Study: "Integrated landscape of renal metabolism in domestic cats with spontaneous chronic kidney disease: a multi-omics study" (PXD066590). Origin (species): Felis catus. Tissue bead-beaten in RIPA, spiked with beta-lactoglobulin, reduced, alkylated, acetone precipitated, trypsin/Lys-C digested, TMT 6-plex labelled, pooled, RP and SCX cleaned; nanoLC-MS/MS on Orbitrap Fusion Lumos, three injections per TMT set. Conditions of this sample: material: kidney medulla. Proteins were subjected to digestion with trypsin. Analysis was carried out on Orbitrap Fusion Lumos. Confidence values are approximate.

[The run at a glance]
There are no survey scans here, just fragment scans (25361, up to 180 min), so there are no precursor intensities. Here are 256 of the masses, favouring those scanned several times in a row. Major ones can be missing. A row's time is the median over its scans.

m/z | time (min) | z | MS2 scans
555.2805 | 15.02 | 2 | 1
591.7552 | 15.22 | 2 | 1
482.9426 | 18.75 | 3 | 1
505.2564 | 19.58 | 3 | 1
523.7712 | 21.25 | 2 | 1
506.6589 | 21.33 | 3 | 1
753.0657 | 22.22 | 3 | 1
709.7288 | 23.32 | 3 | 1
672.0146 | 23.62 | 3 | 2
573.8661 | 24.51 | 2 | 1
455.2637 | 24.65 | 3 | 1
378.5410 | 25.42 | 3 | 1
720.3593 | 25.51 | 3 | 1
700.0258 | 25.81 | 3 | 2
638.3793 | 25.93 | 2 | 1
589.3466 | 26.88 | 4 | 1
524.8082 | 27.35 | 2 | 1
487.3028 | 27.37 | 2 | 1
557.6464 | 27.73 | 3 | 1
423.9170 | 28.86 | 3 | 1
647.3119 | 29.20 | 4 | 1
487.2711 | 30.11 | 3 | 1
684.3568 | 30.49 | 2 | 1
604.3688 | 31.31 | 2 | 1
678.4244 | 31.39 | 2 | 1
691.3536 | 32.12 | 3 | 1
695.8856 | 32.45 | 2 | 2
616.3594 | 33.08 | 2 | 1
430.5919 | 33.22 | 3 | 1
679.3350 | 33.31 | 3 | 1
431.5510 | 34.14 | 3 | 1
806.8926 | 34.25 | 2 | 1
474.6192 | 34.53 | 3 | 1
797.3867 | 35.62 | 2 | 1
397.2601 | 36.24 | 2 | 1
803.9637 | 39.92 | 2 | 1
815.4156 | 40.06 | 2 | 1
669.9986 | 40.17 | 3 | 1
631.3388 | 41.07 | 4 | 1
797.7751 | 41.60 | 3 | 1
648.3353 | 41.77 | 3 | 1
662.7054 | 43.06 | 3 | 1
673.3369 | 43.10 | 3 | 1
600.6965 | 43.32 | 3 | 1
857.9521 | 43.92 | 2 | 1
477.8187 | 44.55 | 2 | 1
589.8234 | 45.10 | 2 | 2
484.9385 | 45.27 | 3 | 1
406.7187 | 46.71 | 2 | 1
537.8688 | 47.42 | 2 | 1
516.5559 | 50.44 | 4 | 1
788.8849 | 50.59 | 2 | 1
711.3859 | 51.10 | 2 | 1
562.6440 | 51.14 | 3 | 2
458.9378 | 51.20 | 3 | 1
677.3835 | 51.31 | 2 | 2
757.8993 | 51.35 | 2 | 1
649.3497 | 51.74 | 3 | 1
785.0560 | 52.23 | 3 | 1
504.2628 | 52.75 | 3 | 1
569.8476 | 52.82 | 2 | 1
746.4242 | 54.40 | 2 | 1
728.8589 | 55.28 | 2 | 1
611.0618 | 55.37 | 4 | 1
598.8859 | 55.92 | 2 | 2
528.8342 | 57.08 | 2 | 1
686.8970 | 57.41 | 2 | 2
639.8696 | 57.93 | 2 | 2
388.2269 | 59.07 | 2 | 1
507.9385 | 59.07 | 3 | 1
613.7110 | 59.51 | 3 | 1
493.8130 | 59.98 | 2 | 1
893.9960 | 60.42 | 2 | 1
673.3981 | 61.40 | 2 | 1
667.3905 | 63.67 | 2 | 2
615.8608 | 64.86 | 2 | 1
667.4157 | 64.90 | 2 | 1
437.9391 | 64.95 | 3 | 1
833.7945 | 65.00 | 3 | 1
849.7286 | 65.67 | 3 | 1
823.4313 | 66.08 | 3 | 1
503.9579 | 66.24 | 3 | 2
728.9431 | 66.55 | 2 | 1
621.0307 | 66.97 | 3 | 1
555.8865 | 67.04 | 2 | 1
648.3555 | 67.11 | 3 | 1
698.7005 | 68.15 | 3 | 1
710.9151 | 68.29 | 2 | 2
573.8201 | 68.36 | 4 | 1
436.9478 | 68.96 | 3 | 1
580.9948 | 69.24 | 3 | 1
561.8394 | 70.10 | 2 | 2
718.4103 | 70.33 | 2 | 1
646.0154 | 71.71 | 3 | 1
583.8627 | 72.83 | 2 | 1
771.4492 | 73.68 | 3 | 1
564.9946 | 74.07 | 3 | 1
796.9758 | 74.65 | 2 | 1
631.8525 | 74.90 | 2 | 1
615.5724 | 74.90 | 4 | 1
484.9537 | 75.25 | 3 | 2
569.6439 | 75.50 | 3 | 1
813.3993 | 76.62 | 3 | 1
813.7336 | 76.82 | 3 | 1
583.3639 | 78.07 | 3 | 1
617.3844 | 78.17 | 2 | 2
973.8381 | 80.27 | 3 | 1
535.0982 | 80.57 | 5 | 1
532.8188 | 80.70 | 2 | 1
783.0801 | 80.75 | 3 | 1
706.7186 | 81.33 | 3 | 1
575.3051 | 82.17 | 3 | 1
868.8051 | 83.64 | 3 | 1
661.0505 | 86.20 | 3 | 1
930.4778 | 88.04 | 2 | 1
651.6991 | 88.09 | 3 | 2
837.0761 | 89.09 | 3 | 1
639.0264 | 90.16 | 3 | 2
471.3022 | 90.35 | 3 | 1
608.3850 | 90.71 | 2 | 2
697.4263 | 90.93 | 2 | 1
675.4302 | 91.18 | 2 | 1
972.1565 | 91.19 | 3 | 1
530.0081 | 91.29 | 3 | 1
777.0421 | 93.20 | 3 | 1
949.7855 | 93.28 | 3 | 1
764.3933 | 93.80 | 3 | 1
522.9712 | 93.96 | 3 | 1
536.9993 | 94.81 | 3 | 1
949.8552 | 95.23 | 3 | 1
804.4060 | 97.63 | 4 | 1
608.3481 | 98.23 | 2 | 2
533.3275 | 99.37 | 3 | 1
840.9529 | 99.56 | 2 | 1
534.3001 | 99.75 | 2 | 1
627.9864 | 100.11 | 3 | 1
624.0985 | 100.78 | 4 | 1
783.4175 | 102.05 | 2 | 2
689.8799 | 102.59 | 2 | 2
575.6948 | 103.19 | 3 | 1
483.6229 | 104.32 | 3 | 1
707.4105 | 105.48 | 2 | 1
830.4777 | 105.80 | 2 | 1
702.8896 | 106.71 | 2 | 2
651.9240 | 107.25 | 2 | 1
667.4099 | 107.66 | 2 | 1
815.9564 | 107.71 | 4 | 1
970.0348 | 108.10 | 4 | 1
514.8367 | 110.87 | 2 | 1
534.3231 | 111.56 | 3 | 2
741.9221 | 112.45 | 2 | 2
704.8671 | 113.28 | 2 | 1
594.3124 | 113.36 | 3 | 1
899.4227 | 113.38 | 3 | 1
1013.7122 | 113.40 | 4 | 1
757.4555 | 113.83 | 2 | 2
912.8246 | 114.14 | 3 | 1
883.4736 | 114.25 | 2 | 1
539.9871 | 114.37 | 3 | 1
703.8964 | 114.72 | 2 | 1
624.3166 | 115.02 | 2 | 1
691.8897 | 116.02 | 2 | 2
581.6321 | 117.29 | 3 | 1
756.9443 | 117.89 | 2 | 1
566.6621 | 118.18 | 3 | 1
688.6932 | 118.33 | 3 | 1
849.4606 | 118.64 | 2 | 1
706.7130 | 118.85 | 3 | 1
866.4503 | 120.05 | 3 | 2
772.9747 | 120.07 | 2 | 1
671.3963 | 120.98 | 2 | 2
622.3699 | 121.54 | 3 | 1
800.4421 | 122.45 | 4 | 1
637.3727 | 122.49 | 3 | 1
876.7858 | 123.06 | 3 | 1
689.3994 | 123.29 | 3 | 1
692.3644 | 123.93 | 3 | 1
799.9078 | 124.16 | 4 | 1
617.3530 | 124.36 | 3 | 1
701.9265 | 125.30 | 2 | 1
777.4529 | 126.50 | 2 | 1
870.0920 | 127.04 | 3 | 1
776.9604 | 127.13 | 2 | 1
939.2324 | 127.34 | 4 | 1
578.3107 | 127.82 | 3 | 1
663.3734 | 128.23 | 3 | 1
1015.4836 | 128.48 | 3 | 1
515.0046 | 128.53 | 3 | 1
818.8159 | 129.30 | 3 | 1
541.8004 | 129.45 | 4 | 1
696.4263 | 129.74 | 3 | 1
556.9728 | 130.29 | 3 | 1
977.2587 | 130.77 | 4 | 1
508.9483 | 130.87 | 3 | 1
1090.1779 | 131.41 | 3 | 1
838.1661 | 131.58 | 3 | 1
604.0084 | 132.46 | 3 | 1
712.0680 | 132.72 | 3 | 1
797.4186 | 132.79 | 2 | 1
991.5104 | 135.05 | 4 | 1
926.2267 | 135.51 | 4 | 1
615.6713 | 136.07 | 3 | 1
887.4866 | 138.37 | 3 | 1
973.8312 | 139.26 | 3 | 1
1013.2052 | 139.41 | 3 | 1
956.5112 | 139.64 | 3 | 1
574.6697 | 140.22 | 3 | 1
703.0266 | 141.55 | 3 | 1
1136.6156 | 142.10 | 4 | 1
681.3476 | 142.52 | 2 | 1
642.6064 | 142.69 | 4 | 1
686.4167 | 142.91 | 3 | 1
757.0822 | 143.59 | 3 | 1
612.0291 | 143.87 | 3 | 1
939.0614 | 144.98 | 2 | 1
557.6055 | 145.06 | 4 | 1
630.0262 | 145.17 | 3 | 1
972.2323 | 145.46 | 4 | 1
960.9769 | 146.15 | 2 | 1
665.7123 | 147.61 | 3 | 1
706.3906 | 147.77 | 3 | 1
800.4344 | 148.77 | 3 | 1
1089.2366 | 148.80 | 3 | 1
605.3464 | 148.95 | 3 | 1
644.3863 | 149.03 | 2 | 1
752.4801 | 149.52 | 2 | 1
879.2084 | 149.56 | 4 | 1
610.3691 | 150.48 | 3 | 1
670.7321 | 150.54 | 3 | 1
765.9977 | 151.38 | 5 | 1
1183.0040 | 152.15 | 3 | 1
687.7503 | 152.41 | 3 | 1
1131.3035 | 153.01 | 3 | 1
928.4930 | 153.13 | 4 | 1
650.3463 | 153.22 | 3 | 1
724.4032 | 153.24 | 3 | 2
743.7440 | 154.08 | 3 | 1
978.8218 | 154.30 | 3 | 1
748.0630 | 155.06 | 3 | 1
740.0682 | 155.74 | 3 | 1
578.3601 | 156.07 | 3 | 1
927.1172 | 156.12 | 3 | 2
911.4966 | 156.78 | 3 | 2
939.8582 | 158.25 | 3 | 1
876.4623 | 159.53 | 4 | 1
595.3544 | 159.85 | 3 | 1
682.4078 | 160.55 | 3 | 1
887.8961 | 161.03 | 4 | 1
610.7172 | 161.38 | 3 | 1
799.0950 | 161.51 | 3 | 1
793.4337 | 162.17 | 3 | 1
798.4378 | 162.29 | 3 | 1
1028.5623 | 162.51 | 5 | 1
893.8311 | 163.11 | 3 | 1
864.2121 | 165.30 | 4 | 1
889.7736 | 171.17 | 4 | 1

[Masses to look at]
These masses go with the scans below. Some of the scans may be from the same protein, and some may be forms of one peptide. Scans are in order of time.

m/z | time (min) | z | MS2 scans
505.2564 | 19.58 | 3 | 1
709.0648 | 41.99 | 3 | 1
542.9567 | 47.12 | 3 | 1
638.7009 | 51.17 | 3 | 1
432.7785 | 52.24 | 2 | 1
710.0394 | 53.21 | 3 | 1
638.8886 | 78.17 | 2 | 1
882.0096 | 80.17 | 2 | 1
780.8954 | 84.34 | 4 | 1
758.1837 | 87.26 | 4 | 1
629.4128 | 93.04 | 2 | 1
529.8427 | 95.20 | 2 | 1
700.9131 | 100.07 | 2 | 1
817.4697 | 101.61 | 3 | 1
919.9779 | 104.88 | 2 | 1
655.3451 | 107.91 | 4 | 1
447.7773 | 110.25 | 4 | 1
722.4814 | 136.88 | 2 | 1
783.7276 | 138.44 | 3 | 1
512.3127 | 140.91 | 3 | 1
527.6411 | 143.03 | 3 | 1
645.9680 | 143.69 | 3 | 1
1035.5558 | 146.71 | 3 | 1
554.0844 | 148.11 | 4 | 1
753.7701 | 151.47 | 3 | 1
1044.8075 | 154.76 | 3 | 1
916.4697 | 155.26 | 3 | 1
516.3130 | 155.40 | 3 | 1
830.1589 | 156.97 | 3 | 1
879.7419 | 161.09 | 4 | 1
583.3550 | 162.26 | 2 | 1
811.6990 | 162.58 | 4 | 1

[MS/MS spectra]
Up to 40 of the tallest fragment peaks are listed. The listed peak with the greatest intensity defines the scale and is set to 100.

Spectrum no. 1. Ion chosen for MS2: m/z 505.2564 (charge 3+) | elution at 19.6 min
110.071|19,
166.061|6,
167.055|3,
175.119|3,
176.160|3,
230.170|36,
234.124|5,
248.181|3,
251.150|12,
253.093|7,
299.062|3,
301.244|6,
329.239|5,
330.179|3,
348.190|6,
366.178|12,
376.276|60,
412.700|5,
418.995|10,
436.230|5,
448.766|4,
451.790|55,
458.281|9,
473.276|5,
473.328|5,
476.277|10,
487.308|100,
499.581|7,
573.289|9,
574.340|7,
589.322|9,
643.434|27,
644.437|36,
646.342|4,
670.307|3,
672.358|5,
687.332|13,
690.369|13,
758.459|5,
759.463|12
Peak assignments: 110.07 -> imm(H) | 175.12 -> y1 | 230.17 -> whole tag | 301.24 -> a1 | 329.24 -> b1 | 412.70 -> y6^2 | 436.23 -> y3 | 458.28 -> b2 | 499.58 -> parent-NH3^3 | 573.29 -> y4 | 589.32 -> b3 | 670.31 -> y5-NH3 | 672.36 -> b4-H2O | 687.33 -> y5 | 690.37 -> b4
Candidate sequences: {"(tmt)-VEMTHNHNFR": "99%"}
From: Serpin domain-containing protein (SERPIND1, A0ABI8AET7)

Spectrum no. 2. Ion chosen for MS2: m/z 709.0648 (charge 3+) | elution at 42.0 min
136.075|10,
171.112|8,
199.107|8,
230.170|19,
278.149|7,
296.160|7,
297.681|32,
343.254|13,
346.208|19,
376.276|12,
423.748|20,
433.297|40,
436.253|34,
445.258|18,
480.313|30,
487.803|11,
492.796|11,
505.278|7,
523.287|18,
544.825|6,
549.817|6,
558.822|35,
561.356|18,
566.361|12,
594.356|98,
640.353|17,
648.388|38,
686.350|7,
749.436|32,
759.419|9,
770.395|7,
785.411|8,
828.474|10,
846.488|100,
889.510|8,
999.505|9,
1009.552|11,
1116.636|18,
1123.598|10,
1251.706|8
Peak assignments: 136.08 -> imm(Y) | 171.11 -> int PT-CO | 199.11 -> int PT | 230.17 -> whole tag | 278.15 -> int PPT-H2O | 296.16 -> int PPT | 297.68 -> b3^2 | 343.25 -> b1 | 346.21 -> b4^2 | 376.28 -> y1 | 423.75 -> y6^2 | 433.30 -> y2 | 436.25 -> b6-H2O^2 | 445.26 -> b6^2 | 480.31 -> b2 | 492.80 -> b7-H2O^2 | 505.28 -> y7^2 | 523.29 -> int PPTIN | 549.82 -> b8-H2O^2 | 558.82 -> b8^2 | 561.36 -> y3 | 566.36 -> a3 | 594.36 -> b3 | 640.35 -> b9^2 | 648.39 -> y4 | 686.35 -> int PPTINY | 749.44 -> y5 | 828.47 -> y6-H2O | 846.49 -> y6 | 889.51 -> b6 | 1009.55 -> y7 | 1116.64 -> b8 | 1123.60 -> y8
Candidate sequences: {"(tmt)-LHNPPTINYPTSQGK(tmt)": "99%"}
From: Aminotransferase class I/classII large domain-containing protein (AADAT, A0ABI7WUM6)

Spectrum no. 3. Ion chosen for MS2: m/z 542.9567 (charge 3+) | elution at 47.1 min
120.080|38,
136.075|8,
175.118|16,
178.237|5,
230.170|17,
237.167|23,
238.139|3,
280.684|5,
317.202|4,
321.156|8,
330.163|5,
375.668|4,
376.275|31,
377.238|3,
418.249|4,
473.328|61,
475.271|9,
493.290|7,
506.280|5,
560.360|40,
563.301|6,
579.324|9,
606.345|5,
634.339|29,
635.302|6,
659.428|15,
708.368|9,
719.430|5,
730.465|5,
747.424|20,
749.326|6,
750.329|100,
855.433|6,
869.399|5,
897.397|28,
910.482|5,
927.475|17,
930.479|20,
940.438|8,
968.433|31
Peak assignments: 120.08 -> imm(F) | 230.17 -> whole tag | 237.17 -> y2^2 | 280.68 -> y3^2 | 317.20 -> b1 | 376.28 -> y1 | 418.25 -> b2 | 473.33 -> y2 | 475.27 -> b3 | 560.36 -> y3 | 635.30 -> b4 | 659.43 -> y4 | 730.47 -> y5 | 750.33 -> b5 | 869.40 -> a6 | 897.40 -> b6 | 940.44 -> a7 | 968.43 -> b7
Candidate sequences: {"(tmt)-STGC(cam)DFAVSPK(tmt)": "99%"}
From: Succinyl-CoA:3-ketoacid-coenzyme A transferase (OXCT1, A0ABI7Z214)

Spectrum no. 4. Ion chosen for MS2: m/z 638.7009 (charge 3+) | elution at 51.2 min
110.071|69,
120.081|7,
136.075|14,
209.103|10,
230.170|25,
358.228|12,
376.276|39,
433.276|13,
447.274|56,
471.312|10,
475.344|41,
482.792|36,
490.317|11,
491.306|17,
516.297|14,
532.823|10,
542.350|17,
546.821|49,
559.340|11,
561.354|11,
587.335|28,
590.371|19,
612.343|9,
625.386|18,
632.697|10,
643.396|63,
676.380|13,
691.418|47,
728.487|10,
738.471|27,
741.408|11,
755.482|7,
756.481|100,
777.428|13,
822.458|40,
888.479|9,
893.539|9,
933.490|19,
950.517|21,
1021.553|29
Peak assignments: 110.07 -> imm(H) | 209.10 -> int HA | 230.17 -> whole tag | 358.23 -> b1 | 376.28 -> y1 | 447.27 -> b6^2 | 471.31 -> b2 | 475.34 -> y2 | 482.79 -> b7^2 | 542.35 -> b3 | 546.82 -> b8^2 | 590.37 -> y3 | 612.34 -> b9^2 | 625.39 -> b4-H2O | 632.70 -> parent-H2O^3 | 643.40 -> b4 | 691.42 -> y4 | 728.49 -> a5 | 738.47 -> b5-H2O | 756.48 -> b5 | 822.46 -> y5 | 893.54 -> b6 | 933.49 -> y6-NH3 | 950.52 -> y6 | 1021.55 -> y7
Candidate sequences: {"(tmt)-QIATLHAQMTDVK(tmt)": "99%"}
From: Myosin-9 (MYH9, A0ABI7YXZ1)
Likely interfering peptide: (tmt)-TGQAPGFSYTDANK(tmt) [z=3] - 490.32 -> y2 | 516.30 -> b3 | 561.35 -> y3 | 587.34 -> b4 | 676.38 -> y4 | 741.41 -> b6 | 777.43 -> y5 | 888.48 -> b7

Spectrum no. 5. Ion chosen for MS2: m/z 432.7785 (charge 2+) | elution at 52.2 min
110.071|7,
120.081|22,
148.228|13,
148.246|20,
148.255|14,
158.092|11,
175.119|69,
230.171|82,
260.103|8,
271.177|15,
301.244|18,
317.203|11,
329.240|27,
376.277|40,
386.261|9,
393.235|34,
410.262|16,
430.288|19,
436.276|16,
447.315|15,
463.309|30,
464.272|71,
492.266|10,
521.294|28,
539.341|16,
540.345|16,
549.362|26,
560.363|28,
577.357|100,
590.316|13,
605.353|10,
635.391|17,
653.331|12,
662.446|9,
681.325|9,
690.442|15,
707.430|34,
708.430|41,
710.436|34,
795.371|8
Peak assignments: -
Candidate sequences: not identified

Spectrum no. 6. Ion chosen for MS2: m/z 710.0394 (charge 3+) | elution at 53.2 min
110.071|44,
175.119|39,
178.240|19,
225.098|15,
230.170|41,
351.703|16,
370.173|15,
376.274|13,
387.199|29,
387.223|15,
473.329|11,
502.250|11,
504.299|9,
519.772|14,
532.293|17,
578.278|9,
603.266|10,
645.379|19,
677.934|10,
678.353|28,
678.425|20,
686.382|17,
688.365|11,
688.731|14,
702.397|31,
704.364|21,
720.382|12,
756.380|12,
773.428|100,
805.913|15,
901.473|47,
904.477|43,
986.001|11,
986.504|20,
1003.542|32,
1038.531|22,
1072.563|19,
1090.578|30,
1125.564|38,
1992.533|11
Peak assignments: 110.07 -> imm(H) | 175.12 -> y1 | 225.10 -> int SH | 230.17 -> whole tag | 370.17 -> y3-NH3 | 387.20 -> y3 | 387.22 -> int SSVI | 504.30 -> a3 | 519.77 -> y9^2 | 532.29 -> b3 | 645.38 -> b4 | 678.35 -> b11^2 | 686.38 -> y6 | 702.40 -> b5 | 704.36 -> parent-NH3^3 | 756.38 -> y7-NH3 | 773.43 -> b6 | 805.91 -> b14-H2O^2 | 901.47 -> y8 | 904.48 -> b7 | 1003.54 -> b8 | 1038.53 -> y9 | 1072.56 -> b9-H2O | 1090.58 -> b9 | 1125.56 -> y10
Candidate sequences: {"(tmt)-SSQIGAMVSHQSSVIPDR": "99%"}
From: pyridoxal 5'-phosphate synthase (PNPO, A0ABI8AJ43)

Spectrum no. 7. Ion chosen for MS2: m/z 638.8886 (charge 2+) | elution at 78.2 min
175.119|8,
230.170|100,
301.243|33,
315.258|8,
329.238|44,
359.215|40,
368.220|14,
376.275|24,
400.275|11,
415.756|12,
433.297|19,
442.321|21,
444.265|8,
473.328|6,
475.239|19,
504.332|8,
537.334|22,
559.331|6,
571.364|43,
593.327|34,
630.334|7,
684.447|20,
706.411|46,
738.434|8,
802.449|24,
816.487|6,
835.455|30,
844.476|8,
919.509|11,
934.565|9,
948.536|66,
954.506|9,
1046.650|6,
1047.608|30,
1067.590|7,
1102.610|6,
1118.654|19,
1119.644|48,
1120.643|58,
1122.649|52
Peak assignments: 230.17 -> whole tag | 301.24 -> a1 | 329.24 -> b1 | 376.28 -> y1 | 433.30 -> y2 | 442.32 -> b2 | 571.36 -> b3 | 593.33 -> y3 | 684.45 -> b4 | 706.41 -> y4 | 816.49 -> a5 | 835.46 -> y5 | 844.48 -> b5 | 948.54 -> y6
Candidate sequences: {"(tmt)-VLELC(cam)GK(tmt)": "99%"}
From: ES1 protein homolog, mitochondrial (A0ABI7YWJ1)

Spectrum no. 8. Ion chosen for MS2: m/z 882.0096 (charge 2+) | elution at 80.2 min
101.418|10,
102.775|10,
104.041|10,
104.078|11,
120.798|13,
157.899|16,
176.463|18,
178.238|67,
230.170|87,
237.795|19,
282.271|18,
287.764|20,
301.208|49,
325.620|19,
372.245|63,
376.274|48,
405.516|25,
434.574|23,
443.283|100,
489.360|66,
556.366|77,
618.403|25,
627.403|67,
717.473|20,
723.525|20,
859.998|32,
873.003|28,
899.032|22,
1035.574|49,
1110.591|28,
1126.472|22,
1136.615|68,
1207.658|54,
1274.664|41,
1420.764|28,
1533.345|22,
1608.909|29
Peak assignments: 230.17 -> whole tag | 301.21 -> b1 | 372.25 -> b2 | 376.27 -> y1 | 443.28 -> b3 | 489.36 -> y2 | 556.37 -> b4 | 618.40 -> y3 | 627.40 -> b5 | 717.47 -> y4 | 873.00 -> parent-H2O^2 | 1035.57 -> y7 | 1136.62 -> y8 | 1207.66 -> y9 | 1274.66 -> b11
Candidate sequences: {"(tmt)-AAALATGC(cam)TVEIK(tmt)": "99%"}
From: Xaa-Arg dipeptidase (PM20D2, A0ABI7XM68)

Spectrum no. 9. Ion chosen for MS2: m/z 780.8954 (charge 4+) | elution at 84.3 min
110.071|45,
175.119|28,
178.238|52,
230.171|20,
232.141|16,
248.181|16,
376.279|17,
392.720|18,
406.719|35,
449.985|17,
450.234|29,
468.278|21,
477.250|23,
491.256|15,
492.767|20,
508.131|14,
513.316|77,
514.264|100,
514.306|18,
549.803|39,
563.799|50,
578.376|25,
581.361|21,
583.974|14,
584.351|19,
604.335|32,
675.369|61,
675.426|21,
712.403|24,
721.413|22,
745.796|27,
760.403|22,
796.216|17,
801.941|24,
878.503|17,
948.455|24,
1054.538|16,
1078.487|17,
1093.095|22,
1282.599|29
Peak assignments: 110.07 -> imm(H) | 175.12 -> y1 | 230.17 -> whole tag | 232.14 -> y2 | 406.72 -> b5^2 | 450.23 -> b6^2 | 513.32 -> y5 | 514.26 -> b8^2 | 563.80 -> b9^2 | 584.35 -> y6 | 604.34 -> b3 | 675.37 -> b4 | 721.41 -> y7
Candidate sequences: {"(tmt)-TC(cam)LAHSAGVVPTSQSLADMQDHAPAIGR as its M+1 isotope": "90%"}
From: Ecm29 proteasome adaptor and scaffold (ECPAS, A0ABI7WG39)

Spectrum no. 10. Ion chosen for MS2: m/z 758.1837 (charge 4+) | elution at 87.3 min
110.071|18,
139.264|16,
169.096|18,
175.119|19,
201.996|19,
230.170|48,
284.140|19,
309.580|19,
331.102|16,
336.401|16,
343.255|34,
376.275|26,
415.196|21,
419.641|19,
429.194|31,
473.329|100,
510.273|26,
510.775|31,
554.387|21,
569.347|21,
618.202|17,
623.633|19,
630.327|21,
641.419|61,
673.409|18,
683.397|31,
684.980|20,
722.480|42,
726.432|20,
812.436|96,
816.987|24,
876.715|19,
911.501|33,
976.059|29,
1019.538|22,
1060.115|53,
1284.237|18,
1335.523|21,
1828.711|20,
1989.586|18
Peak assignments: 169.10 -> int PA | 230.17 -> whole tag | 343.26 -> b1 | 376.28 -> y1 | 473.33 -> y2 | 554.39 -> int PVK(tmt) | 569.35 -> b3 | 641.42 -> y4 | 683.40 -> b4 | 722.48 -> int PAPVK(tmt) | 812.44 -> b5 | 816.99 -> b11^2 | 911.50 -> b6 | 976.06 -> y15^2 | 1060.12 -> y17^2
Candidate sequences: {"(tmt)-IPENEVPAPVK(tmt)PGPDTTSTPAPK(tmt)": "90%"}
From: Intersectin 1 (ITSN1, A0ABI7YSG7)

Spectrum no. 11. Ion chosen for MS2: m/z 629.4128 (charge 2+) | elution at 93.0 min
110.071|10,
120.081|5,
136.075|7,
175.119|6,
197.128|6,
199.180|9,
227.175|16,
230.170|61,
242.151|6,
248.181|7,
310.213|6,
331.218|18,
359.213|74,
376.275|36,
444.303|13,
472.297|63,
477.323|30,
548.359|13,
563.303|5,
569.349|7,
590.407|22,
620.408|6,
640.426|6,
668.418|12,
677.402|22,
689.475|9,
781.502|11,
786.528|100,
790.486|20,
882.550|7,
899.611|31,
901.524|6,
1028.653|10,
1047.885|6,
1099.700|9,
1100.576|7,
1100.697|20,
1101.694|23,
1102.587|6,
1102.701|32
Peak assignments: 197.13 -> int PV | 230.17 -> whole tag | 310.21 -> int LPV | 331.22 -> a1 | 359.21 -> b1 | 376.28 -> y1 | 444.30 -> a2 | 472.30 -> b2 | 477.32 -> y2 | 569.35 -> b3 | 590.41 -> y3 | 620.41 -> parent-H2O^2 | 640.43 -> a4 | 668.42 -> b4 | 689.48 -> y4 | 781.50 -> b5 | 786.53 -> y5 | 882.55 -> b6 | 899.61 -> y6
Candidate sequences: {"(tmt)-ELPVLTK(tmt)": "99%"}
From: Xaa-Arg dipeptidase (PM20D2, A0ABI7XM68)

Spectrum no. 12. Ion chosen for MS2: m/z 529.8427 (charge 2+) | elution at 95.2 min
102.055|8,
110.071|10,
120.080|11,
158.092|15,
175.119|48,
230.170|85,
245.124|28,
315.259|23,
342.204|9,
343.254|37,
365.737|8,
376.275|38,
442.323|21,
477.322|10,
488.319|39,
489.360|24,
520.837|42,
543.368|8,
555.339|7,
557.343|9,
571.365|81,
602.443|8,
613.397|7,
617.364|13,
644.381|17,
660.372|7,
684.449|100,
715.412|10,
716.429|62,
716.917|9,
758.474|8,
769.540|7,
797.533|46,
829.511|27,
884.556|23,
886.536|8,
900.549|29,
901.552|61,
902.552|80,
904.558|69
Peak assignments: 102.06 -> imm(E) | 158.09 -> y1-NH3 | 175.12 -> y1 | 230.17 -> whole tag | 245.12 -> y2-NH3 | 315.26 -> a1 | 342.20 -> int VEL | 343.25 -> b1 | 442.32 -> b2 | 488.32 -> y4 | 520.84 -> parent-H2O^2 | 543.37 -> a3 | 571.37 -> b3 | 617.36 -> y5 | 684.45 -> b4 | 716.43 -> y6 | 769.54 -> a5 | 797.53 -> b5 | 884.56 -> b6
Candidate sequences: {"(tmt)-IVELISR": "95%"}
From: Target of myb1 like 2 membrane trafficking protein (TOM1L2, A0ABI8AER0)

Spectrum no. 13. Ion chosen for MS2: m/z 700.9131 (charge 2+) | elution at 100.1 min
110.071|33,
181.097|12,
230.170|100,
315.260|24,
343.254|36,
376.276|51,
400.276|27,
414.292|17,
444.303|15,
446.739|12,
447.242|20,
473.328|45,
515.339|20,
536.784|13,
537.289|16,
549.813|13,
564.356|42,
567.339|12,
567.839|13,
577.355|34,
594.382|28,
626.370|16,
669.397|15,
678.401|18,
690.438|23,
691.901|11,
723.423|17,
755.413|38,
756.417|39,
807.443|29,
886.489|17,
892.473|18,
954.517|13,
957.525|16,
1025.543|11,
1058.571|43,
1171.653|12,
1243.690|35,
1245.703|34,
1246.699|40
Peak assignments: 230.17 -> whole tag | 315.26 -> a1 | 343.25 -> b1 | 376.28 -> y1 | 444.30 -> b2 | 515.34 -> b3 | 577.36 -> y3-NH3 | 594.38 -> y3 | 678.40 -> b4 | 723.42 -> y4 | 807.44 -> b5 | 886.49 -> y5 | 954.52 -> b6 | 957.53 -> y6 | 1025.54 -> b7 | 1058.57 -> y7
Candidate sequences: {"(tmt)-LTAYEFAK(tmt)": "99%"}
From: Estradiol 17-beta-dehydrogenase 11 (HSD17B11, A0ABI7YT03)

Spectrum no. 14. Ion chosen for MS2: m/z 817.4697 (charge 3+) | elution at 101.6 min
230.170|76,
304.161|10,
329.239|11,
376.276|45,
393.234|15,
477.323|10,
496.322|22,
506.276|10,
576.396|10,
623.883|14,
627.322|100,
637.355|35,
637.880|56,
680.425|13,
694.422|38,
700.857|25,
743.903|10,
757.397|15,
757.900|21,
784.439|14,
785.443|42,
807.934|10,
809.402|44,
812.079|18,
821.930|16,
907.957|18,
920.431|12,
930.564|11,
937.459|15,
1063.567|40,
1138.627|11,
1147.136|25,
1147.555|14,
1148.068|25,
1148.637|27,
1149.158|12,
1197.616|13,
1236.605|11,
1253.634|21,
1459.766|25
Peak assignments: 230.17 -> whole tag | 376.28 -> y1 | 393.23 -> b1 | 496.32 -> b5^2 | 576.40 -> y3 | 637.88 -> b8^2 | 694.42 -> b9^2 | 1063.57 -> y7 | 1459.77 -> y11
Candidate sequences: {"(tmt)-YAGLK(tmt)PGELPTC(cam)ESLK(tmt)": "90%"}
From: a variant or close relative of Phosphoglycerate mutase (PGAM1, A0ABI7Y6N8)
Likely interfering peptide: (tmt)-YYRPTEVDFLQGDC(cam)TK(tmt) [z=3] - 477.32 -> y2 | 637.36 -> y3 | 809.40 -> y5 | 937.46 -> y6 | 1197.62 -> y8 | 1253.63 -> b8

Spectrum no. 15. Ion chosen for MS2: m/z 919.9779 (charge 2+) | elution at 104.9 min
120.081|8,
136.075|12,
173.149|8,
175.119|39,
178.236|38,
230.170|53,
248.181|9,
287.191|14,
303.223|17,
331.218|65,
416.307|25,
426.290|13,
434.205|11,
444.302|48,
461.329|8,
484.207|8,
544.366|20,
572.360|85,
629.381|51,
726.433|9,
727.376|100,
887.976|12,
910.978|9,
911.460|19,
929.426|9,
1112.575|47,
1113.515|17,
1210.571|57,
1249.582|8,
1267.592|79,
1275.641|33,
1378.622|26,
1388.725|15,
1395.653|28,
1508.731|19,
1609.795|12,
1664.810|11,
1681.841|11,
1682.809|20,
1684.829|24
Peak assignments: 120.08 -> imm(F) | 136.08 -> imm(Y) | 175.12 -> y1 | 230.17 -> whole tag | 303.22 -> a1 | 331.22 -> b1 | 416.31 -> a2 | 426.29 -> b2-H2O | 434.21 -> y3-NH3 | 444.30 -> b2 | 484.21 -> int PPSSD | 544.37 -> a3 | 572.36 -> b3 | 629.38 -> b4 | 726.43 -> b5 | 727.38 -> y5 | 910.98 -> parent-H2O^2 | 911.46 -> parent-NH3^2 | 929.43 -> y7 | 1112.58 -> b9 | 1113.52 -> y9 | 1210.57 -> y10 | 1249.58 -> y11-H2O | 1267.59 -> y11 | 1275.64 -> b10 | 1378.62 -> y12-NH3 | 1388.73 -> b11 | 1395.65 -> y12 | 1508.73 -> y13
Candidate sequences: {"(tmt)-TIQGPPSSDYIFER": "99%"}
From: Ornithine aminotransferase (OAT, A0ABI7WPF8)

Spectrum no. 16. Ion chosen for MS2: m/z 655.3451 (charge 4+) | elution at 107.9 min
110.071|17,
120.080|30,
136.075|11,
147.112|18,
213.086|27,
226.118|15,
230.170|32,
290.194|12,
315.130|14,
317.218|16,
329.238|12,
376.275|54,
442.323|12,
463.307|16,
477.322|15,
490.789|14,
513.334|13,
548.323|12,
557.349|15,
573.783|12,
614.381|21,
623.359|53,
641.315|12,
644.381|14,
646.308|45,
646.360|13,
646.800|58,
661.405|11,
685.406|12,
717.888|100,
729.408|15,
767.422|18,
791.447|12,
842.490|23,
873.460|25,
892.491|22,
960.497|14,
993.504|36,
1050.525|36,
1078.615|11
Peak assignments: 110.07 -> imm(H) | 120.08 -> imm(F) | 230.17 -> whole tag | 315.13 -> b4 | 376.28 -> y1 | 477.32 -> y2 | 614.38 -> y3 | 717.89 -> y10^2 | 729.41 -> y4 | 767.42 -> y11^2 | 842.49 -> y5 | 873.46 -> parent^3 | 1078.62 -> y7
Candidate sequences: {"GGAEVQIFAPDVPQMHVIDHTK(tmt)": "90%"}
From: ES1 protein homolog, mitochondrial (A0ABI7YWJ1)

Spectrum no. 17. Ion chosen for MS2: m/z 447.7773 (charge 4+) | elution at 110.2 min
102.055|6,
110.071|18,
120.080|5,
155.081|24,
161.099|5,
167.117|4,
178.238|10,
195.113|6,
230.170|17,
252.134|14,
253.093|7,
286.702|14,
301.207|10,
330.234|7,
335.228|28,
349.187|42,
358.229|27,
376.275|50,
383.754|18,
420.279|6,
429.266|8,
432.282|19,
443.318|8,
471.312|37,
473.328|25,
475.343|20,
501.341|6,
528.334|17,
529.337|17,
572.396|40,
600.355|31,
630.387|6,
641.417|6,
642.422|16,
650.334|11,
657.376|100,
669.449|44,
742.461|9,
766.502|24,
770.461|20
Peak assignments: 102.06 -> imm(E) | 155.08 -> int PG | 167.12 -> int PP-CO | 195.11 -> int PP | 230.17 -> whole tag | 252.13 -> int PGP | 286.70 -> y3^2 | 330.23 -> a2 | 335.23 -> y4^2 | 349.19 -> int PGPP | 358.23 -> b2 | 376.28 -> y1 | 383.75 -> y5^2 | 432.28 -> y6^2 | 443.32 -> a3 | 471.31 -> b3 | 475.34 -> y2 | 572.40 -> y3 | 600.36 -> b4 | 657.38 -> b5 | 669.45 -> y4 | 742.46 -> a6 | 766.50 -> y5 | 770.46 -> b6
Candidate sequences: {"(tmt)-GALEGLPGPPPPVK(tmt) as its M+1 isotope": "99%"}
From: Xaa-Arg dipeptidase (PM20D2, A0ABI7XM68)

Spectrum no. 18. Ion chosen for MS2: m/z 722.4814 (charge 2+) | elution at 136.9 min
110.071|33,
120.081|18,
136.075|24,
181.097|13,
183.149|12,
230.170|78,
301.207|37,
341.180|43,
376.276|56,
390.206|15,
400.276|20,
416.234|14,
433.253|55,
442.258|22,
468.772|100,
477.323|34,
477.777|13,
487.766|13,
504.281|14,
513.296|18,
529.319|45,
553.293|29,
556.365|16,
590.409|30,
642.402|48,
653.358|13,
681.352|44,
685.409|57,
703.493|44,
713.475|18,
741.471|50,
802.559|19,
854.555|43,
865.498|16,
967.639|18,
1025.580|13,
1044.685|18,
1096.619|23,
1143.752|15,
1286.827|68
Peak assignments: 230.17 -> whole tag | 301.21 -> b1 | 376.28 -> y1 | 400.28 -> b2 | 477.32 -> y2 | 529.32 -> b3 | 590.41 -> y3 | 642.40 -> b4 | 703.49 -> y4 | 713.48 -> parent-H2O^2 | 741.47 -> b5 | 802.56 -> y5 | 854.56 -> b6 | 967.64 -> b7 | 1044.69 -> y7 | 1143.75 -> y8
Candidate sequences: {"(tmt)-AVELVLLTK(tmt)": "99%"}
From: Albumin domain-containing protein (LOC101095098, A0ABI7XF01)

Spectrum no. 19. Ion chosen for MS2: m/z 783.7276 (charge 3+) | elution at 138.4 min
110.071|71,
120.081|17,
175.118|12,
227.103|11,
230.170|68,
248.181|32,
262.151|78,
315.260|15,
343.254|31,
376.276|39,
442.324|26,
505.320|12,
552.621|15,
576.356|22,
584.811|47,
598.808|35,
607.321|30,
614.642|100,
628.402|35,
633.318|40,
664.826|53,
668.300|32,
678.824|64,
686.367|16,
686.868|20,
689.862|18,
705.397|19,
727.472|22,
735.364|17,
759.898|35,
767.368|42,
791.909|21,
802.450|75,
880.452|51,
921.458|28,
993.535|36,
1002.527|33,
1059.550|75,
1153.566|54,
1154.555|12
Peak assignments: 110.07 -> imm(H) | 120.08 -> imm(F) | 175.12 -> y1 | 230.17 -> whole tag | 262.15 -> y2 | 315.26 -> a1 | 343.25 -> b1 | 442.32 -> b2 | 598.81 -> b8^2 | 628.40 -> b3 | 668.30 -> y6 | 678.82 -> b9^2 | 727.47 -> b4 | 735.36 -> b10^2 | 767.37 -> y7 | 791.91 -> b11^2 | 880.45 -> y8 | 993.54 -> y9 | 1002.53 -> b6 | 1059.55 -> b7 | 1153.57 -> y10
Candidate sequences: {"(tmt)-IVWVC(cam)DGHC(cam)LLVSGFDSR": "99%"}
From: Coronin (LOC101093982, A0ABI7WHQ9)

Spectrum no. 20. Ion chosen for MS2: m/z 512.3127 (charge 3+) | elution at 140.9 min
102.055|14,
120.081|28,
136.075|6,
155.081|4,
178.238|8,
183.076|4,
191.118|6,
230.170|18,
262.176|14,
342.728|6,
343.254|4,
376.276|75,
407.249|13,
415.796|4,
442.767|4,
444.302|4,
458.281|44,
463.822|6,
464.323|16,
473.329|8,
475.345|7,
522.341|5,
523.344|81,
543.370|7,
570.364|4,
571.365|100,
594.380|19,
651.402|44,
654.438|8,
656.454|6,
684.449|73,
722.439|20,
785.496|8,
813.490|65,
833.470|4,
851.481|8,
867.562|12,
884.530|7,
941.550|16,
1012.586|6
Peak assignments: 102.06 -> imm(E) | 120.08 -> imm(F) | 230.17 -> whole tag | 262.18 -> y2^2 | 343.25 -> b1 | 376.28 -> y1 | 458.28 -> b2 | 523.34 -> y2 | 543.37 -> a3 | 571.37 -> b3 | 594.38 -> y3 | 651.40 -> y4 | 656.45 -> a4 | 684.45 -> b4 | 722.44 -> y5 | 785.50 -> a5 | 813.49 -> b5 | 833.47 -> y6-H2O | 851.48 -> y6 | 884.53 -> b6 | 941.55 -> b7 | 1012.59 -> b8
Candidate sequences: {"(tmt)-IDLIEAGAFK(tmt)": "99%"}
From: Xaa-Arg dipeptidase (PM20D2, A0ABI7XM68)

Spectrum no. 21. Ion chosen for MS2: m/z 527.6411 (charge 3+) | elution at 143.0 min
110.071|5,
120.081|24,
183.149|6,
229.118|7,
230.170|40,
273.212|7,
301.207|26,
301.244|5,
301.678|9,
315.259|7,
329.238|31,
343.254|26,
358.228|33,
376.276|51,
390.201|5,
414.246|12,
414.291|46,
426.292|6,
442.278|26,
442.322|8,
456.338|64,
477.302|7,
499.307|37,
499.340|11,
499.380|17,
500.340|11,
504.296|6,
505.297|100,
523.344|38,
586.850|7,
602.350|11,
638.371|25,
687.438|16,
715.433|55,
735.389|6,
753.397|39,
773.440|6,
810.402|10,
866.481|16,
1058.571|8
Peak assignments: 120.08 -> imm(F) | 229.12 -> int LD | 230.17 -> whole tag | 358.23 -> b1 | 376.28 -> y1 | 477.30 -> a2 | 505.30 -> b2 | 523.34 -> y2 | 602.35 -> b3 | 638.37 -> y3 | 687.44 -> a4 | 715.43 -> b4 | 735.39 -> y4-H2O | 753.40 -> y4 | 866.48 -> y5 | 1058.57 -> b7
Candidate sequences: {"(tmt)-QFPILDDFK(tmt)": "99%"}
From: Serpin domain-containing protein (SERPIND1, A0ABI8AET7)

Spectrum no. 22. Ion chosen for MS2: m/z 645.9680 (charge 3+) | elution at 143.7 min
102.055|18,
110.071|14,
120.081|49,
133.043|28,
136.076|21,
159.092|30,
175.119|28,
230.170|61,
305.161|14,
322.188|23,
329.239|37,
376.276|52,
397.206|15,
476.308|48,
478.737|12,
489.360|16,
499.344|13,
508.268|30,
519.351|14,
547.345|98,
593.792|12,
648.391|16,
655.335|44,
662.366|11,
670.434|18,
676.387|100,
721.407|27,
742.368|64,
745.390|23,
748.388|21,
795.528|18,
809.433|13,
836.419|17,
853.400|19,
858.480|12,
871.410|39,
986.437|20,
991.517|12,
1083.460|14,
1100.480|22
Peak assignments: 102.06 -> imm(E) | 120.08 -> imm(F) | 133.04 -> imm(C(cam)) | 159.09 -> imm(W) | 175.12 -> y1 | 230.17 -> whole tag | 305.16 -> y2-NH3 | 322.19 -> y2 | 329.24 -> b1 | 476.31 -> b2 | 508.27 -> y3 | 519.35 -> a3 | 547.35 -> b3 | 648.39 -> a4 | 655.34 -> y4 | 676.39 -> b4 | 742.37 -> y5 | 836.42 -> b5 | 853.40 -> y6-H2O | 871.41 -> y6 | 986.44 -> y7 | 1083.46 -> y8-NH3 | 1100.48 -> y8
Candidate sequences: {"(tmt)-VFAEC(cam)NDESFWFR": "99%"}
From: OCIA domain-containing protein 1 (OCIAD1, A0ABI7W5U7)

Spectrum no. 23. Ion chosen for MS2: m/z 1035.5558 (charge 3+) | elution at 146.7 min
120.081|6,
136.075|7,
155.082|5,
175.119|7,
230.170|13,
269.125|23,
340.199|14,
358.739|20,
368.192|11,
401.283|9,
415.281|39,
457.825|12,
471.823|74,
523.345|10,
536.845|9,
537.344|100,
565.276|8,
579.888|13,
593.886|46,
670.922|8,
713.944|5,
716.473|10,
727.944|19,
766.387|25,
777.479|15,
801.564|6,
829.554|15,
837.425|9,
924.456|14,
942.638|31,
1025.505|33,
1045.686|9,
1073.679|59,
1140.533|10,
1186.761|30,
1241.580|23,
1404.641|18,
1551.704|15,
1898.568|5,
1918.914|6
Peak assignments: 120.08 -> imm(F) | 136.08 -> imm(Y) | 155.08 -> int PG | 175.12 -> y1 | 230.17 -> whole tag | 269.13 -> int PGN | 358.74 -> b2^2 | 368.19 -> int PGNV | 415.28 -> b3^2 | 471.82 -> b4^2 | 537.34 -> b5^2 | 565.28 -> y4-NH3 | 593.89 -> b6^2 | 670.92 -> b8^2 | 716.47 -> b2 | 727.94 -> b9^2 | 766.39 -> y6 | 777.48 -> b10^2 | 801.56 -> a3 | 829.55 -> b3 | 837.43 -> y7 | 924.46 -> y8 | 942.64 -> b4 | 1025.51 -> y9 | 1045.69 -> a5 | 1073.68 -> b5 | 1140.53 -> y10 | 1186.76 -> b6 | 1241.58 -> y11 | 1404.64 -> y12 | 1551.70 -> y13
Candidate sequences: {"(tmt)-K(tmt)EILMIPGNVFYTDTSAPSPYFR": "99%"}
From: Aminotransferase class I/classII large domain-containing protein (AADAT, A0ABI7WUM6)

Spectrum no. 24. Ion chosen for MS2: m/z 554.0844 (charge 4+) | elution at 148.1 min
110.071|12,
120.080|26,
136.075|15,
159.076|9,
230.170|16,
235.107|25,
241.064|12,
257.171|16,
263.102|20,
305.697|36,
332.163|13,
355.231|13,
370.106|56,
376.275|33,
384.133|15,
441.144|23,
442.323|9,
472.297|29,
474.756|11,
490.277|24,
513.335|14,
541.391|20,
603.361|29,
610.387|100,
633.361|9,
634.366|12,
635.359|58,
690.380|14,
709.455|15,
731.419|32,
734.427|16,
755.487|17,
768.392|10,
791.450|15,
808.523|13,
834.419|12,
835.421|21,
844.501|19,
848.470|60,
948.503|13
Peak assignments: 110.07 -> imm(H) | 136.08 -> imm(Y) | 230.17 -> whole tag | 257.17 -> y2^2 | 305.70 -> y3^2 | 332.16 -> int ISM | 355.23 -> y4^2 | 376.28 -> y1 | 472.30 -> b2 | 513.34 -> y2 | 610.39 -> y3 | 635.36 -> b3 | 709.46 -> y4 | 734.43 -> b4 | 791.45 -> b5 | 808.52 -> y5 | 848.47 -> b6
Candidate sequences: {"(tmt)-LEYVGGISMLIVVPHK(tmt)": "99%"}
From: Serpin domain-containing protein (SERPIND1, A0ABI8AET7)

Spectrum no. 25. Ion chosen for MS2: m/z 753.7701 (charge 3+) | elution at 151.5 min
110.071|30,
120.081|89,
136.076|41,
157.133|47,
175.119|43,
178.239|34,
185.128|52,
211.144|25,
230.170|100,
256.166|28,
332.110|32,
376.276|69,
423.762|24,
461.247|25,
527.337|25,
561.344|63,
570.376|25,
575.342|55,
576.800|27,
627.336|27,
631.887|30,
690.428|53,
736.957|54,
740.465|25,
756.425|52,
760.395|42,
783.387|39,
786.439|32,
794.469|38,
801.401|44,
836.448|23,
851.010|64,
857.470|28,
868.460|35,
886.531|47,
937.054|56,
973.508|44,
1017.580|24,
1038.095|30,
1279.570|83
Peak assignments: 120.08 -> imm(F) | 157.13 -> a2 | 175.12 -> y1 | 185.13 -> b2 | 230.17 -> whole tag | 256.17 -> b3 | 736.96 -> y10^2 | 756.43 -> y6 | 794.47 -> y11^2 | 851.01 -> y12^2 | 868.46 -> b9-H2O | 886.53 -> y13^2 | 937.05 -> y14^2 | 1038.10 -> y16^2
Candidate sequences: {"ALAMTALDVIFK(tmt)PELLER": "99%"}
From: Xaa-Arg dipeptidase (PM20D2, A0ABI7XM68)

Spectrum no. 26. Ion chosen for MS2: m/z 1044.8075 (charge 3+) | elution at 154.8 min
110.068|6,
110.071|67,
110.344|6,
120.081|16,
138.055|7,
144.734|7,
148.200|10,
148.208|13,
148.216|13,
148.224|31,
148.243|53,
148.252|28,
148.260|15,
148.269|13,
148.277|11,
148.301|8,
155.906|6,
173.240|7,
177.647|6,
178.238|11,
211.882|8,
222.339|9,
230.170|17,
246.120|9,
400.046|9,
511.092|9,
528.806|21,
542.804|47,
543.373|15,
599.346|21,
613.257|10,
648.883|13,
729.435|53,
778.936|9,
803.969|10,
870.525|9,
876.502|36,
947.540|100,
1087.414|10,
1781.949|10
Peak assignments: 110.07 -> imm(H) | 120.08 -> imm(F) | 230.17 -> whole tag | 542.80 -> b8^2 | 543.37 -> b3 | 599.35 -> b9^2 | 613.26 -> y4 | 648.88 -> b10^2 | 729.44 -> b5 | 876.50 -> b6 | 947.54 -> b7 | 1087.41 -> y8
Candidate sequences: {"(tmt)-SIIADFAHLVETC(cam)C(cam)QAEESEMC(cam)FR": "90%"}
From: Albumin domain-containing protein (LOC101095098, A0ABI7XF01)

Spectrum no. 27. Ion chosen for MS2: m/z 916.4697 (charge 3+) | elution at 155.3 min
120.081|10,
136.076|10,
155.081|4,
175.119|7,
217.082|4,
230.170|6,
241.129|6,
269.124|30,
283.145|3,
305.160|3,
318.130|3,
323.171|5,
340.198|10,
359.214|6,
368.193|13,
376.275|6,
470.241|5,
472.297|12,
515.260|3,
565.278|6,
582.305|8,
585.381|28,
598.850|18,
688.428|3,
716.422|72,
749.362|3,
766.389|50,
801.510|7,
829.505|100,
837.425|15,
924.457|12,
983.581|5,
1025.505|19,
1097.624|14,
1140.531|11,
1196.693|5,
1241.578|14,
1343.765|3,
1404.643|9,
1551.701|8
Relative to scan 23, this peptide measures about 357.26 Da lighter. Recurring here: that scan's y6, y7, y8, y9, y10, y11, y12 and y13. Shifted by that mass: that scan's b2 to 359.21 (b1 here), b3 to 472.30 (b2 here), b4 to 585.38 (b3 here), b5 to 716.42 (b4 here), b6 to 829.51 (b5 here).
Peak assignments: 120.08 -> imm(F) | 136.08 -> imm(Y) | 155.08 -> int PG | 175.12 -> y1 | 217.08 -> int TD | 230.17 -> whole tag | 269.12 -> int PGN | 283.15 -> y4-NH3^2 | 305.16 -> y2-NH3 | 318.13 -> int TDT | 359.21 -> b1 | 368.19 -> int PGNV | 472.30 -> b2 | 515.26 -> int PGNVF | 565.28 -> y4-NH3 | 582.31 -> y4 | 585.38 -> b3 | 688.43 -> a4 | 716.42 -> b4 | 749.36 -> y6-NH3 | 766.39 -> y6 | 801.51 -> a5 | 829.51 -> b5 | 837.43 -> y7 | 924.46 -> y8 | 983.58 -> b7 | 1025.51 -> y9 | 1097.62 -> b8 | 1140.53 -> y10 | 1196.69 -> b9 | 1241.58 -> y11 | 1343.77 -> b10 | 1404.64 -> y12 | 1551.70 -> y13
Candidate sequences: {"(tmt)-EILMIPGNVFYTDTSAPSPYFR": "99%"}
From: Aminotransferase class I/classII large domain-containing protein (AADAT, A0ABI7WUM6)

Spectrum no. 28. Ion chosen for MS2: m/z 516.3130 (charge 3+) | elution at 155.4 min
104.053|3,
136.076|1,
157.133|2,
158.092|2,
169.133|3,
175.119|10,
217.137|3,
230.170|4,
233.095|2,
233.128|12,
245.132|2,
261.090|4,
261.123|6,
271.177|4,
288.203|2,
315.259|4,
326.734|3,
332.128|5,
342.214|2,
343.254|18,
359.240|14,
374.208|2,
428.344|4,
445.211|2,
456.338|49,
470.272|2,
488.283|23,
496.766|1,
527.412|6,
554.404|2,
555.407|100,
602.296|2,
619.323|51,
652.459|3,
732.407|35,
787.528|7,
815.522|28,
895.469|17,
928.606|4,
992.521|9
Peak assignments: 104.05 -> imm(M) | 136.08 -> imm(Y) | 158.09 -> y1-NH3 | 175.12 -> y1 | 217.14 -> int LM-CO | 230.17 -> whole tag | 233.10 -> int ME-CO | 233.13 -> int PY-CO | 245.13 -> int LM | 261.09 -> int ME | 261.12 -> int PY | 271.18 -> y2-NH3 | 288.20 -> y2 | 315.26 -> a1 | 332.13 -> int MEA | 342.21 -> y3-NH3 | 343.25 -> b1 | 359.24 -> y3 | 374.21 -> int PYL | 428.34 -> a2 | 445.21 -> int LMEA | 456.34 -> b2 | 470.27 -> y4-H2O | 488.28 -> y4 | 496.77 -> y8^2 | 527.41 -> a3 | 555.41 -> b3 | 602.30 -> y5-NH3 | 619.32 -> y5 | 652.46 -> b4 | 732.41 -> y6 | 787.53 -> a5 | 815.52 -> b5 | 895.47 -> y7 | 928.61 -> b6 | 992.52 -> y8
Candidate sequences: {"(tmt)-LLVPYLMEAIR": "99%"}
From: 3-hydroxyacyl-CoA dehydrogenase (HADH, A0ABI7YC58)

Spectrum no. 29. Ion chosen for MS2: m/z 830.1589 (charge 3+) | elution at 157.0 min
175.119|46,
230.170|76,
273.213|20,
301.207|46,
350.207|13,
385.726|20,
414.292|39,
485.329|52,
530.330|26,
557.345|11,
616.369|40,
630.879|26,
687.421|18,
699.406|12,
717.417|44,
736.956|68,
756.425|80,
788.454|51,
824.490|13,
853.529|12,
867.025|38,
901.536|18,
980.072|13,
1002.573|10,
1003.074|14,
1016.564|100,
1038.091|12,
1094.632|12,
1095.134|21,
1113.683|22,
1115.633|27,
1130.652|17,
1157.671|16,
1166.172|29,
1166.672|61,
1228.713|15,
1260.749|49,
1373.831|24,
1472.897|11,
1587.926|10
Compared with scan 25, this peptide measures about 229.17 Da heavier. The peaks in common include scan 25's y1, y6, y10^2 and y16^2. Moved by the same mass: that scan's b2 to 414.29, b3 to 485.33.
Peak assignments: 175.12 -> y1 | 230.17 -> whole tag | 273.21 -> a1 | 301.21 -> b1 | 414.29 -> b2 | 485.33 -> b3 | 530.33 -> y4 | 557.35 -> y7^2 | 616.37 -> b4 | 630.88 -> y8^2 | 687.42 -> y9^2 | 699.41 -> b5-H2O | 717.42 -> b5 | 736.96 -> y10^2 | 756.43 -> y6 | 788.45 -> b6 | 824.49 -> parent-NH3^3 | 867.03 -> b12^2 | 901.54 -> b7 | 980.07 -> b14^2 | 1002.57 -> y15^2 | 1003.07 -> y15^2+i | 1016.56 -> b8 | 1038.09 -> y16^2 | 1094.63 -> y17^2 | 1095.13 -> y17^2+i | 1113.68 -> y7 | 1115.63 -> b9 | 1157.67 -> b17^2 | 1228.71 -> b10 | 1260.75 -> y8 | 1373.83 -> y9 | 1472.90 -> y10 | 1587.93 -> y11
Candidate sequences: {"(tmt)-ALAMTALDVIFK(tmt)PELLER": "99%"}
From: Xaa-Arg dipeptidase (PM20D2, A0ABI7XM68)

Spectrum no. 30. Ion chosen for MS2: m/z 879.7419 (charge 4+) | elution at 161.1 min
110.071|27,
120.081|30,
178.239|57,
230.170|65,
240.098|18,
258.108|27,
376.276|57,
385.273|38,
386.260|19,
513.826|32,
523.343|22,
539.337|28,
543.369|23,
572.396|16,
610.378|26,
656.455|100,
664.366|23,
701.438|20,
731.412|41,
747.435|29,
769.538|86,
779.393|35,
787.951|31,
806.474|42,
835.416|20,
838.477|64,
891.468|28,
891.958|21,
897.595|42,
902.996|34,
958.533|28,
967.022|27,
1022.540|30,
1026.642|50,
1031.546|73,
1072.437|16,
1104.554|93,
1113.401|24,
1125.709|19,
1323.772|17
Peak assignments: 230.17 -> whole tag | 240.10 -> int QE-H2O | 258.11 -> int QE | 376.28 -> y1 | 543.37 -> b3 | 572.40 -> int TIK(tmt) | 656.46 -> b4 | 664.37 -> y3 | 701.44 -> int ETIK(tmt) | 731.41 -> y8^2 | 769.54 -> b5 | 779.39 -> y4 | 787.95 -> y9^2 | 838.48 -> y10^2 | 897.60 -> b6 | 903.00 -> y11^2 | 967.02 -> y12^2 | 1022.54 -> y13-H2O^2 | 1026.64 -> b7 | 1031.55 -> y13^2 | 1104.55 -> y7 | 1125.71 -> b8 | 1323.77 -> b10-H2O
Candidate sequences: {"(tmt)-LVTLLQEVDTIEQETIK(tmt)PLDDC(cam)QK(tmt)": "99%"}
From: Fibronectin type-III domain-containing protein (CRLF3, A0ABI8AEA9)

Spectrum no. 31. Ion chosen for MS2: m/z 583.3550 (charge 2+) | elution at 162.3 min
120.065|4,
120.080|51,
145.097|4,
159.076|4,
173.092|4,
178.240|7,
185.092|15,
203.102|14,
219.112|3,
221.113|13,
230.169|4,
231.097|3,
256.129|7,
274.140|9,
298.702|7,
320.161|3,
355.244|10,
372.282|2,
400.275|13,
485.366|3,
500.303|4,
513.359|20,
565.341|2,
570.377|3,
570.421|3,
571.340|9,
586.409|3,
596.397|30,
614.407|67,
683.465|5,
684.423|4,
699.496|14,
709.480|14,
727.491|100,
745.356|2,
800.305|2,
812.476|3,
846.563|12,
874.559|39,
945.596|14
Peak assignments: 120.07 -> y1 | 120.08 -> imm(F) | 145.10 -> int AT-CO | 173.09 -> int AT | 203.10 -> y2-H2O | 219.11 -> int FA | 221.11 -> y2 | 230.17 -> whole tag | 274.14 -> y3-H2O | 320.16 -> int FAT | 372.28 -> a2 | 400.28 -> b2 | 485.37 -> a3 | 513.36 -> b3 | 586.41 -> a4 | 596.40 -> b4-H2O | 614.41 -> b4 | 699.50 -> a5 | 709.48 -> b5-H2O | 727.49 -> b5 | 846.56 -> a6 | 874.56 -> b6 | 945.60 -> b7
Candidate sequences: {"(tmt)-GLLTLFATT": "99%"}
From: Dolichol-phosphate mannosyltransferase subunit 1 (A0ABI7ZFL7)

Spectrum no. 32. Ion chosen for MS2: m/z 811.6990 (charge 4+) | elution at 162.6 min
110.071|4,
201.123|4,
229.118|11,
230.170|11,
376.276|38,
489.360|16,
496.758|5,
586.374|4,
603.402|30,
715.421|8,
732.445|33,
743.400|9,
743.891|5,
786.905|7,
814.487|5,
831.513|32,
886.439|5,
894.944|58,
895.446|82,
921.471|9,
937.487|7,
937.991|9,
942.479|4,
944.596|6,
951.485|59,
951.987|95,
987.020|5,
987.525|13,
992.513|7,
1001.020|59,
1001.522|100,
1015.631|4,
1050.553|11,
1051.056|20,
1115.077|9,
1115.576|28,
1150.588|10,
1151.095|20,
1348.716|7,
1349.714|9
Peak assignments: 110.07 -> imm(H) | 201.12 -> int IS | 229.12 -> int DL | 230.17 -> whole tag | 376.28 -> y1 | 489.36 -> y2 | 586.37 -> y3-NH3 | 603.40 -> y3 | 715.42 -> y4-NH3 | 732.45 -> y4 | 786.91 -> b14^2 | 814.49 -> y5-NH3 | 831.51 -> y5 | 894.94 -> b16^2 | 895.45 -> b16^2+i | 921.47 -> b7 | 942.48 -> b17-H2O^2 | 944.60 -> y6 | 951.49 -> b17^2 | 951.99 -> b17^2+i | 992.51 -> b8 | 1001.02 -> b18^2 | 1001.52 -> b18^2+i | 1015.63 -> y7 | 1050.55 -> b19^2 | 1051.06 -> b19^2+i | 1115.08 -> b20^2 | 1150.59 -> b10 | 1348.72 -> b12 | 1349.71 -> b12+i
Candidate sequences: {"(tmt)-SISTSTDAASVVHSTDLVVEAIVENLK(tmt)": "99%"}
From: 3-hydroxyacyl-CoA dehydrogenase (HADH, A0ABI7YC58)

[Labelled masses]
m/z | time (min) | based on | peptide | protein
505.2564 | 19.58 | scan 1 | (tmt)-VEMTHNHNFR | SERPIND1
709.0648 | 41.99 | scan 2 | (tmt)-LHNPPTINYPTSQGK(tmt) | AADAT
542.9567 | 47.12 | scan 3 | (tmt)-STGC(cam)DFAVSPK(tmt) | OXCT1
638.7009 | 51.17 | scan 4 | (tmt)-QIATLHAQMTDVK(tmt) | MYH9
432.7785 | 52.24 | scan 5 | unknown | -
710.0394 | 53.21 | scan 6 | (tmt)-SSQIGAMVSHQSSVIPDR | PNPO
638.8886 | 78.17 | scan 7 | (tmt)-VLELC(cam)GK(tmt) | ES1 protein homolog, mitochondrial (A0ABI7YWJ1)
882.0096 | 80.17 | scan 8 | (tmt)-AAALATGC(cam)TVEIK(tmt) | PM20D2
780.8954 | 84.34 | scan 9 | (tmt)-TC(cam)LAHSAGVVPTSQSLADMQDHAPAIGR as its M+1 isotope | ECPAS
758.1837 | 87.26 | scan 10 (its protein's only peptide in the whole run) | (tmt)-IPENEVPAPVK(tmt)PGPDTTSTPAPK(tmt) | ITSN1 (rests on one peptide)
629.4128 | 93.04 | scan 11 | (tmt)-ELPVLTK(tmt) | PM20D2
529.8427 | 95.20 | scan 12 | (tmt)-IVELISR | TOM1L2
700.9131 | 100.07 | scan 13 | (tmt)-LTAYEFAK(tmt) | HSD17B11
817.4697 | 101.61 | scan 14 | (tmt)-YAGLK(tmt)PGELPTC(cam)ESLK(tmt) | a variant or close relative of PGAM1
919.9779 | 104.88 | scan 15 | (tmt)-TIQGPPSSDYIFER | OAT
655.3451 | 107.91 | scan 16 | GGAEVQIFAPDVPQMHVIDHTK(tmt) | ES1 protein homolog, mitochondrial (A0ABI7YWJ1)
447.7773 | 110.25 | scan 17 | (tmt)-GALEGLPGPPPPVK(tmt) as its M+1 isotope | PM20D2
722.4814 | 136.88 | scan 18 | (tmt)-AVELVLLTK(tmt) | Albumin domain-containing protein (A0ABI7XF01)
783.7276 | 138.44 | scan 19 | (tmt)-IVWVC(cam)DGHC(cam)LLVSGFDSR | Coronin (A0ABI7WHQ9)
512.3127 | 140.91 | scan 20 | (tmt)-IDLIEAGAFK(tmt) | PM20D2
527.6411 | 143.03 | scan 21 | (tmt)-QFPILDDFK(tmt) | SERPIND1
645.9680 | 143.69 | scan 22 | (tmt)-VFAEC(cam)NDESFWFR | OCIAD1
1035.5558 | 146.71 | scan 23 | (tmt)-K(tmt)EILMIPGNVFYTDTSAPSPYFR | AADAT
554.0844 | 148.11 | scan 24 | (tmt)-LEYVGGISMLIVVPHK(tmt) | SERPIND1
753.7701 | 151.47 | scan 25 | ALAMTALDVIFK(tmt)PELLER | PM20D2
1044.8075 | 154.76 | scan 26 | (tmt)-SIIADFAHLVETC(cam)C(cam)QAEESEMC(cam)FR | Albumin domain-containing protein (A0ABI7XF01)
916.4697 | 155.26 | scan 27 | (tmt)-EILMIPGNVFYTDTSAPSPYFR | AADAT
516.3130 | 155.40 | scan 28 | (tmt)-LLVPYLMEAIR | HADH
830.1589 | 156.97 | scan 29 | (tmt)-ALAMTALDVIFK(tmt)PELLER | PM20D2
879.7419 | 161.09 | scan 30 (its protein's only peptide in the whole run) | (tmt)-LVTLLQEVDTIEQETIK(tmt)PLDDC(cam)QK(tmt) | CRLF3 (rests on one peptide)
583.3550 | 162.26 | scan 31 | (tmt)-GLLTLFATT | Dolichol-phosphate mannosyltransferase subunit 1 (A0ABI7ZFL7)
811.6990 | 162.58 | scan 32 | (tmt)-SISTSTDAASVVHSTDLVVEAIVENLK(tmt) | HADH

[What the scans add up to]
- Scans 1, 21 and 24: 3 peptides of Serpin domain-containing protein (SERPIND1, A0ABI8AET7). These scans cover residues 226-234, 302-311 and 344-359 of its 496 residues.
- Scans 2, 23 and 27: 3 peptides of Aminotransferase class I/classII large domain-containing protein (AADAT, A0ABI7WUM6). These scans cover residues 94-108 and 377-399 of its 425 residues.
- Scans 7 and 16: 2 peptides of ES1 protein homolog, mitochondrial (A0ABI7YWJ1). These scans cover residues 69-90 and 227-233 of its 233 residues.
- Scans 8, 11, 17, 20, 25 and 29: 5 peptides of Xaa-Arg dipeptidase (PM20D2, A0ABI7XM68). These scans cover residues 139-152, 168-177, 279-285, 293-305 and 397-414 of its 433 residues.
- Scans 18 and 26: 2 peptides of Albumin domain-containing protein (LOC101095098, A0ABI7XF01). These scans cover residues 240-248 and 574-597 of its 614 residues.
- Scans 28 and 32: 2 peptides of 3-hydroxyacyl-CoA dehydrogenase (HADH, A0ABI7YC58). These scans cover residues 99-125 and 222-232 of its 314 residues.